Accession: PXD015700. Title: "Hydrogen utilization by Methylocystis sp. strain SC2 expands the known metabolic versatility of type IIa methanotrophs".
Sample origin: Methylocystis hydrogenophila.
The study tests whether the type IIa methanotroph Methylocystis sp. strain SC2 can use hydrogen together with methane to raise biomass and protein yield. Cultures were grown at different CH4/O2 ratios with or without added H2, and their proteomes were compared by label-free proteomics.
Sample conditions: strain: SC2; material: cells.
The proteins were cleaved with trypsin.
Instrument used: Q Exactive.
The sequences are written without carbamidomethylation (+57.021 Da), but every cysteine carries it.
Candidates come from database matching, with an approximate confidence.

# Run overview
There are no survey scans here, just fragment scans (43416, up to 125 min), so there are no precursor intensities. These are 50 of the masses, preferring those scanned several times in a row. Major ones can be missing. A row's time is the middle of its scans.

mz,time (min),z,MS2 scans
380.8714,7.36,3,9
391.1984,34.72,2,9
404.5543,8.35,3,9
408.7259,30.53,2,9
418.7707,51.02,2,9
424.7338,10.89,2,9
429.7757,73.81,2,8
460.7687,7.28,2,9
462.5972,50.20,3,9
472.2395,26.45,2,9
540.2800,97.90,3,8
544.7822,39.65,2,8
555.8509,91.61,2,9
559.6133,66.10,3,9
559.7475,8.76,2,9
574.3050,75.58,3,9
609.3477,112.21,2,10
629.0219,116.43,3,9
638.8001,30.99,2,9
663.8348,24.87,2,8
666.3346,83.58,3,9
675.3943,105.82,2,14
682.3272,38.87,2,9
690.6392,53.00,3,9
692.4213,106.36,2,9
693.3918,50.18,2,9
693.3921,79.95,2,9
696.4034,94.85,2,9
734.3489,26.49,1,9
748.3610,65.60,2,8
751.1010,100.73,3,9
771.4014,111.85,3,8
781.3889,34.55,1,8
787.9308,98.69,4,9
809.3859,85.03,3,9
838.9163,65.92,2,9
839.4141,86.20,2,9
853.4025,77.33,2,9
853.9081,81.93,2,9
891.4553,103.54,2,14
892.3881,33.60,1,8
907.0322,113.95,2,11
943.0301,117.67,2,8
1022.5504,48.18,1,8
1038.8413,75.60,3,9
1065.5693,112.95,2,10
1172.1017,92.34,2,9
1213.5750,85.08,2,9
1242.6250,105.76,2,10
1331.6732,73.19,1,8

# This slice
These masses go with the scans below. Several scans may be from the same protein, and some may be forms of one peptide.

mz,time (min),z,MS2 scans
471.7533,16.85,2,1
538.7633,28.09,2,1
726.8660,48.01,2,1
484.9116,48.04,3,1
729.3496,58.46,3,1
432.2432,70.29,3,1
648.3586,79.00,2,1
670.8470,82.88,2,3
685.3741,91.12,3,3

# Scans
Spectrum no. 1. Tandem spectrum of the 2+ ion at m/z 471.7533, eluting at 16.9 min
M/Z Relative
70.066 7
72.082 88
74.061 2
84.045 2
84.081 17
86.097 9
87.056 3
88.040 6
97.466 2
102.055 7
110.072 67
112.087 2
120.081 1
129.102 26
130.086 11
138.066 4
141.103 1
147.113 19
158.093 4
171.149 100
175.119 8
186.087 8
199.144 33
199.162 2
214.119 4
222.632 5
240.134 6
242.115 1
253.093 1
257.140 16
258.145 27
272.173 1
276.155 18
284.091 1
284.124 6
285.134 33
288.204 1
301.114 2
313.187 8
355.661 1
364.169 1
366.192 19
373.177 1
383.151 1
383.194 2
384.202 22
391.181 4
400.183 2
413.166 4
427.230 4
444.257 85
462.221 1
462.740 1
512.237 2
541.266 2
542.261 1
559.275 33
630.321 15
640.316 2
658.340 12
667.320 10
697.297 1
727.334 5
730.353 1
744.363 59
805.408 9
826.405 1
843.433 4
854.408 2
Peak annotations:
- 175.119: y1
- 444.257: y4
- 222.632: y4++
- 630.321: y6
- 744.363: y7
- 843.433: y8
- 199.144: b2
- 313.187: b3
- 158.093: y1-NH3
- 427.230: y4-NH3
- 214.119: y4-NH3++
- 542.261: y5-NH3
- 727.334: y7-NH3
- 364.169: y7-NH3++
- 826.405: y8-NH3
- 171.149: a2
- 186.087: NA internal
- 284.124: ADP internal
- 301.114: NAD internal
- 400.183: VNAD internal
- 70.066: imm. P
- 72.082: imm. V
- 74.061: imm. T
- 87.056: imm. N
- 88.040: imm. D
- 112.087: imm. R-NH3
Candidate peptides:
1. VVNADPATR: high

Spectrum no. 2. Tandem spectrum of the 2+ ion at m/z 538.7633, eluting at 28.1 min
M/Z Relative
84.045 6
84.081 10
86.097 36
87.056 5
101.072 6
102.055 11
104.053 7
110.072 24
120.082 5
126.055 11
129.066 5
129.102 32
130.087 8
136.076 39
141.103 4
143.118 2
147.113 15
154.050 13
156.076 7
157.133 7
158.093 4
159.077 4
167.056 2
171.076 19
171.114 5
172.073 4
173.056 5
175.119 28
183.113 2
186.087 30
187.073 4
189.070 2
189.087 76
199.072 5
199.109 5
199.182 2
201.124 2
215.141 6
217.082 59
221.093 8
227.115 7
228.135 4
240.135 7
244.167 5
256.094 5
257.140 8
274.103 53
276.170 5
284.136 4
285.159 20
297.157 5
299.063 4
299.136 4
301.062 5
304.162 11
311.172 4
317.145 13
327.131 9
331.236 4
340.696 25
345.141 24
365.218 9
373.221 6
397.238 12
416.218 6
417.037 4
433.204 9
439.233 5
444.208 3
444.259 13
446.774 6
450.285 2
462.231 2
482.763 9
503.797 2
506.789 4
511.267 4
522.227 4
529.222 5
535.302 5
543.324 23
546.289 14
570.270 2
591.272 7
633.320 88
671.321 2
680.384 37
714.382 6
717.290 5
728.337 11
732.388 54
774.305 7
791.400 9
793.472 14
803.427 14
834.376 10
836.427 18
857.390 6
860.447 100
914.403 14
Peak annotations:
- 175.119: y1
- 304.162: y2
- 433.204: y3
- 546.289: y4
- 633.320: y5
- 732.388: y6
- 803.427: y7
- 860.447: y8
- 217.082: b2
- 274.103: b3
- 345.141: b4
- 444.208: b5
- 158.093: y1-NH3
- 714.382: y6-H2O
- 199.072: b2-H2O
- 256.094: b3-H2O
- 327.131: b4-H2O
- 189.087: a2
- 317.145: a4
- 101.072: GA-CO internal
- 129.066: GA internal
- 143.118: AV-CO internal
- 159.077: EG-CO internal
- 171.114: AV internal
- 183.113: SI-H2O internal
- 187.073: EG internal
- 201.124: SI internal
- 228.135: GAV internal
- 84.045: imm. E-H2O
- 86.097: imm. L/I
- 102.055: imm. E
Candidate peptides:
1. SEGAVSIEER: high
Probable second peptide in the scan: ANVIHVAPTR (2+), giving b2 186.087, y3 373.221, y4 444.259, b5 535.302, y5 543.324, y6 680.384, y7 793.472

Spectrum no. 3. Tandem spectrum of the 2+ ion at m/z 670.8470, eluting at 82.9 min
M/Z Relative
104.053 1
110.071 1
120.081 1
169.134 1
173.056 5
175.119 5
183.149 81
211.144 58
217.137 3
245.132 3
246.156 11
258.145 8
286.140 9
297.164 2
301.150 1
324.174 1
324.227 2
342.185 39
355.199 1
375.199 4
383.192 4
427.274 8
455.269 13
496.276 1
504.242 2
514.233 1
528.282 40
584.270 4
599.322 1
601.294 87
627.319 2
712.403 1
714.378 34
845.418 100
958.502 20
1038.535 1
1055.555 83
Peak annotations:
- 175.119: y1
- 246.156: y2
- 375.199: y3
- 504.242: y4
- 601.294: y5
- 714.378: y6
- 845.418: y7
- 958.502: y8
- 1055.555: y9
- 528.282: y9++
- 173.056: b2
- 286.140: b3
- 383.192: b4
- 496.276: b5
- 627.319: b6
- 584.270: y5-NH3
- 1038.535: y9-NH3
- 258.145: a3
- 355.199: a4
- 599.322: a6
- 183.149: IP-CO internal
- 211.144: IP internal
- 217.137: IM-CO internal
- 245.132: IM internal
- 324.227: IPI internal
- 342.185: PIM internal
- 455.269: IPIM internal
- 104.053: imm. M
Candidate peptides:
1. DGIPIMLPEEAR: high

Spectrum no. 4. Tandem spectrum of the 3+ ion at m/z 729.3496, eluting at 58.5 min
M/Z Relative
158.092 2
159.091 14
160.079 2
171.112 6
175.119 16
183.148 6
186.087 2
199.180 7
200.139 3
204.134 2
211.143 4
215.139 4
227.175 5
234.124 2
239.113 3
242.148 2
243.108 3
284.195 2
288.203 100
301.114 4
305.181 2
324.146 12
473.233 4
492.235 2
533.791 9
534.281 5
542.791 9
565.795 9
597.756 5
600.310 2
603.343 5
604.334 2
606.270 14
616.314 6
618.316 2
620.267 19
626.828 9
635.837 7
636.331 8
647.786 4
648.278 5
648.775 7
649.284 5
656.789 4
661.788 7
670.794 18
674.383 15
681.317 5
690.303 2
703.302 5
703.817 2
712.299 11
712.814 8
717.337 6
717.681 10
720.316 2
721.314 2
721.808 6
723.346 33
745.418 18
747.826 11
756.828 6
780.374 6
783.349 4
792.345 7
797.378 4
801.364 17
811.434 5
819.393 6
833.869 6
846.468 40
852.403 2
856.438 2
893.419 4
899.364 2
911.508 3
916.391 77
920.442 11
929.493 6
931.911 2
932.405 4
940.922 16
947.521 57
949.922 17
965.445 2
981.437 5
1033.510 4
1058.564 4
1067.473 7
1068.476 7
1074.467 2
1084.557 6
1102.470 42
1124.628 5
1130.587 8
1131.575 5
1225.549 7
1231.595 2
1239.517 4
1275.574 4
Peak annotations: none
Candidate peptides: unassigned

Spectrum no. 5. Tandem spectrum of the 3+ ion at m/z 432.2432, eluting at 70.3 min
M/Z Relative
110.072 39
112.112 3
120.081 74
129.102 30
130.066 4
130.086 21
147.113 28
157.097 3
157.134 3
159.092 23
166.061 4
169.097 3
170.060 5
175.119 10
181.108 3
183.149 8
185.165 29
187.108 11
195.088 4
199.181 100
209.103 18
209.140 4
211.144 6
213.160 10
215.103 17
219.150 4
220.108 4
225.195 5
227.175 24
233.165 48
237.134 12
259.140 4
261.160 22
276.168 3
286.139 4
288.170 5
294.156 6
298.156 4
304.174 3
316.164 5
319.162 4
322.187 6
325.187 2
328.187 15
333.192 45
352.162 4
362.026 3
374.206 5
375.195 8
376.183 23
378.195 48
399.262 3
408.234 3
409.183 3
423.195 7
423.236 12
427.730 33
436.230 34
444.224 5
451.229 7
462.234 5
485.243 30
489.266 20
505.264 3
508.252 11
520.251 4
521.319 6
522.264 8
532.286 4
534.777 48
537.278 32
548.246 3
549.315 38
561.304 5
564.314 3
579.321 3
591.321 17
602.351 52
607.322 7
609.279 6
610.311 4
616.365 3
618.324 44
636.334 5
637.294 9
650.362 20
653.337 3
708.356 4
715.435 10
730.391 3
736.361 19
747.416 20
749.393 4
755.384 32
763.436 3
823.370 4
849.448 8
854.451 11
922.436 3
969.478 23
Peak annotations:
- 147.113: y1
- 333.192: y2
- 462.234: y3
- 561.304: y4
- 618.324: y5
- 755.384: y6
- 378.195: y6++
- 854.451: y7
- 427.730: y7++
- 969.478: y8
- 485.243: y8++
- 534.777: y9++
- 591.321: y10++
- 227.175: b2
- 129.102: y1-H2O
- 130.086: y1-NH3
- 316.164: y2-NH3
- 444.224: y3-H2O
- 199.181: a2
- 157.097: GV internal
- 185.165: LV-CO internal
- 187.108: VD-CO internal
- 195.088: HG internal
- 209.140: VH-CO internal
- 213.160: LV internal
- 215.103: VD internal
- 237.134: VH internal
- 286.139: GVE internal
- 294.156: VHG internal
- 328.187: LVD internal
- 352.162: DVH internal
- 409.183: DVHG internal
- 451.229: VDVH internal
- 110.072: imm. H
- 159.092: imm. W
Candidate peptides:
1. LLVDVHGVEWK: high

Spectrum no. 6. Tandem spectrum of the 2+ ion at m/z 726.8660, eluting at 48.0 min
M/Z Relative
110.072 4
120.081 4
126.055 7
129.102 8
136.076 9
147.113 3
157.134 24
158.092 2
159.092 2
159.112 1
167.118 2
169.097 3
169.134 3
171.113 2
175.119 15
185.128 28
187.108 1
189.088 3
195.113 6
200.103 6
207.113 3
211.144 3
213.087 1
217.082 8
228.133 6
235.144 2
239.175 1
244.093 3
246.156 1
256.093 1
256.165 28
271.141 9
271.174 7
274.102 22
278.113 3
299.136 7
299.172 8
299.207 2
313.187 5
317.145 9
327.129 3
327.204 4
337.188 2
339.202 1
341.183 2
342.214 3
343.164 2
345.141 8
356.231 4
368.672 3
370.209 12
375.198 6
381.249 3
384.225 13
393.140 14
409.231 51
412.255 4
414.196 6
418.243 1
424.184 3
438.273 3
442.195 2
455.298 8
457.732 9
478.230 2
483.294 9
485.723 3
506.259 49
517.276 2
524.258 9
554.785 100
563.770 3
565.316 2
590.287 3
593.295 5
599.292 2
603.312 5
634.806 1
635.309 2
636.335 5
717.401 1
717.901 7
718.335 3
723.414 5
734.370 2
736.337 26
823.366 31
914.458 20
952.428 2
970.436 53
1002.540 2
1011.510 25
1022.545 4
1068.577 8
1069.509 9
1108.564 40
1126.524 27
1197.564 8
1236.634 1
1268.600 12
Peak annotations:
- 175.119: y1
- 409.231: y3
- 524.258: y4
- 736.337: y6
- 823.366: y7
- 970.436: y8
- 485.723: y8++
- 1069.509: y9
- 1126.524: y10
- 563.770: y10++
- 1197.564: y11
- 599.292: y11++
- 1268.600: y12
- 634.806: y12++
- 185.128: b2
- 256.165: b3
- 327.204: b4
- 384.225: b5
- 483.294: b6
- 717.401: b8
- 158.092: y1-NH3
- 718.335: y6-H2O
- 952.428: y8-H2O
- 590.287: y11-H2O++
- 167.118: b2-H2O
- 157.134: a2
- 299.207: a4
- 356.231: a5
- 455.298: a6
- 200.103: AAG internal
- 213.087: PD internal
- 228.133: AGV internal
- 299.172: AAGV internal
- 313.187: IAAG internal
- 110.072: imm. H
- 120.081: imm. F
Candidate peptides:
1. AIAAGVFSPDDPHR: high

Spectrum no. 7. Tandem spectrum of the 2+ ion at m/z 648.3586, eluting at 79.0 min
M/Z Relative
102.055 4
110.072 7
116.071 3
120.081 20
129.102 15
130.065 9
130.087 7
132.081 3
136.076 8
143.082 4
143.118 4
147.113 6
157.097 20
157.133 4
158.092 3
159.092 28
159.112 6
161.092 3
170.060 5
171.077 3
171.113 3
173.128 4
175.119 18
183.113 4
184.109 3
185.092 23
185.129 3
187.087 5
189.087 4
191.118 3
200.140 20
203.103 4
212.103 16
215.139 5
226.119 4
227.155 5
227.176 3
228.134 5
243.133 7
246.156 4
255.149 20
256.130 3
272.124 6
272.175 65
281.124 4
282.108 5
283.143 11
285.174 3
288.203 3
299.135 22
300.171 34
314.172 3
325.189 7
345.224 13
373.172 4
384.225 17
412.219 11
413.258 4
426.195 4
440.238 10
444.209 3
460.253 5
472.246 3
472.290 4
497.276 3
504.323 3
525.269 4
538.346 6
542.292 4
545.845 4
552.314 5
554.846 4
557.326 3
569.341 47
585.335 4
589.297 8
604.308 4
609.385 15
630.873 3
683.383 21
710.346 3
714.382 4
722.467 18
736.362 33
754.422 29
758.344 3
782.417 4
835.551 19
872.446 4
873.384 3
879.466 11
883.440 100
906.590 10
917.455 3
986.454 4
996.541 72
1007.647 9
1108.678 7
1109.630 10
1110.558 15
Peak annotations:
- 175.119: y1
- 472.290: y4
- 569.341: y5
- 285.174: y5++
- 683.383: y6
- 754.422: y7
- 996.541: y9
- 1109.630: y10
- 300.171: b2
- 413.258: b3
- 542.292: b4
- 158.092: y1-NH3
- 552.314: y5-NH3
- 710.346: b6-NH3
- 272.175: a2
- 314.172: LEA internal
- 102.055: imm. E
- 159.092: imm. W
Candidate peptides:
1. WLLEANPPLSR: high
Probable second peptide in the scan: SPNIFFEDVAR (2+), giving b2 185.092, y2 246.156, b3 299.135, y3 345.224, b4 412.219, y4 460.253, y5 589.297, y6 736.362, y9 1110.558

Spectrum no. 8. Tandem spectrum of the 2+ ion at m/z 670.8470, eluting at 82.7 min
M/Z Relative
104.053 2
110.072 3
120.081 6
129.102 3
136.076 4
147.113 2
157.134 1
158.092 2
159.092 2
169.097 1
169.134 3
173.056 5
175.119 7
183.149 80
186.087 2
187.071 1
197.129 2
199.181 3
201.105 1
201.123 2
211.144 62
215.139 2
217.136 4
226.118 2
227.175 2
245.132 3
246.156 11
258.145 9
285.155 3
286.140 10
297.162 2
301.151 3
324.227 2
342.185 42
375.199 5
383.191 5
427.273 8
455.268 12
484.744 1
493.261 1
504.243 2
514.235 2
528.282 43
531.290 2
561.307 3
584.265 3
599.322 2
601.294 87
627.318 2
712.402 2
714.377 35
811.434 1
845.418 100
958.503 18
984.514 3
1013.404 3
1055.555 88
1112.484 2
The same precursor as scan 3 and at about the same time. Shared peaks include scan 3's y3, y4, y5, y6, y7, y8, y9 and y9++.
Peak annotations:
- 175.119: y1
- 246.156: y2
- 375.199: y3
- 504.243: y4
- 601.294: y5
- 714.377: y6
- 845.418: y7
- 958.503: y8
- 1055.555: y9
- 528.282: y9++
- 173.056: b2
- 286.140: b3
- 383.191: b4
- 627.318: b6
- 158.092: y1-NH3
- 584.265: y5-NH3
- 258.145: a3
- 599.322: a6
- 183.149: IP-CO internal
- 211.144: IP internal
- 217.136: IM-CO internal
- 245.132: IM internal
- 324.227: IPI internal
- 342.185: PIM internal
- 455.268: IPIM internal
- 104.053: imm. M
Candidate peptides:
1. DGIPIMLPEEAR: high

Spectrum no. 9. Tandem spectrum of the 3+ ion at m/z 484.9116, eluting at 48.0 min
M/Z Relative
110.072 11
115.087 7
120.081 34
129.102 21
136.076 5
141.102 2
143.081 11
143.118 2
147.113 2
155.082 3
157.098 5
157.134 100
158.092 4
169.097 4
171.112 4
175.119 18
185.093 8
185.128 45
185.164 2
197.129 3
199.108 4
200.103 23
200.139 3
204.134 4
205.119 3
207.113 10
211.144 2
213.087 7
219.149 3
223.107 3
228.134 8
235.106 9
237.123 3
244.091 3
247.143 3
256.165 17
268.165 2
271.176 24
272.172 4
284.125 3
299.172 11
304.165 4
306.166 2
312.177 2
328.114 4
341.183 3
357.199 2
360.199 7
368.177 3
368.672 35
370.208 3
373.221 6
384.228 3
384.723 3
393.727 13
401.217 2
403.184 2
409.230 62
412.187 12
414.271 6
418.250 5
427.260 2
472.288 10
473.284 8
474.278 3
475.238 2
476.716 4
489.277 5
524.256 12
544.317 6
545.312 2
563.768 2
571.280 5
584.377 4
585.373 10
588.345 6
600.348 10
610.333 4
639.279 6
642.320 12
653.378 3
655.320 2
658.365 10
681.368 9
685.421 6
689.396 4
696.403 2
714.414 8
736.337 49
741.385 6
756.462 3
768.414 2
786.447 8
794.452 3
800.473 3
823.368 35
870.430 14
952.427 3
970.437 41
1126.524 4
The same neutral mass as scan 6, in a different charge state and at about the same time. Recurring here: that scan's y1, y3, y4, y6, y7, y8, y10 and y10++.
Peak annotations:
- 175.119: y1
- 312.177: y2
- 409.230: y3
- 205.119: y3++
- 524.256: y4
- 639.279: y5
- 736.337: y6
- 368.672: y6++
- 823.368: y7
- 412.187: y7++
- 970.437: y8
- 1126.524: y10
- 563.768: y10++
- 185.128: b2
- 256.165: b3
- 384.228: b5
- 158.092: y1-NH3
- 403.184: y7-H2O++
- 952.427: y8-H2O
- 476.716: y8-H2O++
- 157.134: a2
- 115.087: AA-CO internal
- 129.102: GV-CO internal
- 143.081: AA internal
- 157.098: GV internal
- 185.093: SP internal
- 200.103: AAG internal
- 207.113: FS-CO internal
- 213.087: PD internal
- 219.149: VF-CO internal
- 228.134: AGV internal
- 235.106: FS internal
- 247.143: VF internal
- 299.172: AAGV internal
- 304.165: GVF internal
- 328.114: PDD internal
- 110.072: imm. H
- 120.081: imm. F
Candidate peptides:
1. AIAAGVFSPDDPHR: high

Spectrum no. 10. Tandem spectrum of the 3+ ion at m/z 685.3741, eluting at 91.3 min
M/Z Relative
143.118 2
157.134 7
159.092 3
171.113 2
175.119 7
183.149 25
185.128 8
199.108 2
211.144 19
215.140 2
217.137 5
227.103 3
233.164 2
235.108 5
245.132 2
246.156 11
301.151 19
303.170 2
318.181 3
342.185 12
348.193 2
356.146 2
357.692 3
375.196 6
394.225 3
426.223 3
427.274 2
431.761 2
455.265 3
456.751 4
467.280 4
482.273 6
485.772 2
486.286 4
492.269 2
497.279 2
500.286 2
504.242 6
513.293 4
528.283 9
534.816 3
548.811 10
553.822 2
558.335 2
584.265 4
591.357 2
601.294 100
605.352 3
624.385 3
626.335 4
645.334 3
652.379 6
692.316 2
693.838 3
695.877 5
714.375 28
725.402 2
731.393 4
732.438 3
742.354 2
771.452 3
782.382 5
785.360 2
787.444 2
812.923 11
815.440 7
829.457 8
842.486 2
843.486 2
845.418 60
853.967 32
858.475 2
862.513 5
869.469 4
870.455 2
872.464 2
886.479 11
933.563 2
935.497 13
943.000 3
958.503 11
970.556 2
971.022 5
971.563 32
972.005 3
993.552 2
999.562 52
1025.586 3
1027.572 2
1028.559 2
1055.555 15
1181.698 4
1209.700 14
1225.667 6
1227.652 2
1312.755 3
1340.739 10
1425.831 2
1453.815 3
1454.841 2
Relative to scan 3, this peptide measures about 713.42 Da heavier. Recurring here: that scan's y3, y4, y5, y6, y7, y8, y9 and y9++. Moved by the same mass: that scan's b2 to 886.479 (b8 here), b3 to 999.562 (b9 here), b5 to 1209.700 (b11 here), b6 to 1340.739 (b12 here).
Peak annotations:
- 175.119: y1
- 246.156: y2
- 375.196: y3
- 504.242: y4
- 601.294: y5
- 301.151: y5++
- 714.375: y6
- 357.692: y6++
- 845.418: y7
- 958.503: y8
- 1055.555: y9
- 528.283: y9++
- 1225.667: y11
- 853.967: y15++
- 935.497: y16++
- 971.022: y17++
- 185.128: b2
- 348.193: b3
- 829.457: b7
- 886.479: b8
- 999.562: b9
- 500.286: b9++
- 548.811: b10++
- 1209.700: b11
- 605.352: b11++
- 1340.739: b12
- 1453.815: b13
- 584.265: y5-NH3
- 157.134: a2
- 971.563: a9
- 1181.698: a11
- 1425.831: a13
- 143.118: GI-CO internal
- 171.113: GI internal
- 183.149: PI-CO internal
- 199.108: PE-CO internal
- 211.144: PI internal
- 217.137: IM-CO internal
- 227.103: PE internal
- 235.108: AY internal
- 245.132: IM internal
- 342.185: PIM internal
- 356.146: PEE internal
- 455.265: IPIM internal
- 482.273: PIRD internal
- 652.379: PIRDGI internal
Candidate peptides:
1. LAYPIRDGIPIMLPEEAR: high

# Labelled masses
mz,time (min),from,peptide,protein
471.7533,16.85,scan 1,VVNADPATR,"Alpha-1,4 glucan phosphorylase (A0ABX6EH41)"
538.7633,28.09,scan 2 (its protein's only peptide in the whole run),SEGAVSIEER,HAMP domain-containing protein (A0ABX6EEU6) (rests on one peptide)
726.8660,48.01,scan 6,AIAAGVFSPDDPHR,"Alpha-1,4 glucan phosphorylase (A0ABX6EH41)"
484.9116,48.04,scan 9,AIAAGVFSPDDPHR,"Alpha-1,4 glucan phosphorylase (A0ABX6EH41)"
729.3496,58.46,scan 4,unknown,-
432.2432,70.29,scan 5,LLVDVHGVEWK,"Alpha-1,4 glucan phosphorylase (A0ABX6EH41)"
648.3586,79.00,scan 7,WLLEANPPLSR,"Alpha-1,4 glucan phosphorylase (A0ABX6EH41)"
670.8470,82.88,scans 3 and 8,DGIPIMLPEEAR,UPF0434 protein EHO51_04640 (A0A3G8M2A4)
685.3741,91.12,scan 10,LAYPIRDGIPIMLPEEAR,UPF0434 protein EHO51_04640 (A0A3G8M2A4)

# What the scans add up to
- Scans 1, 5, 6, 7 and 9: 4 peptides of Alpha-1,4 glucan phosphorylase (F7D13_08605, A0ABX6EH41, Methylocystis rosea). These scans cover residues 386-396, 525-535, 663-671 and 778-791 of its 863 residues.
- Scans 3, 8 and 10: 2 peptides of UPF0434 protein EHO51_04640 (EHO51_04640, A0A3G8M2A4, Methylocystis rosea). These scans cover residues 54-71 of its 74 residues.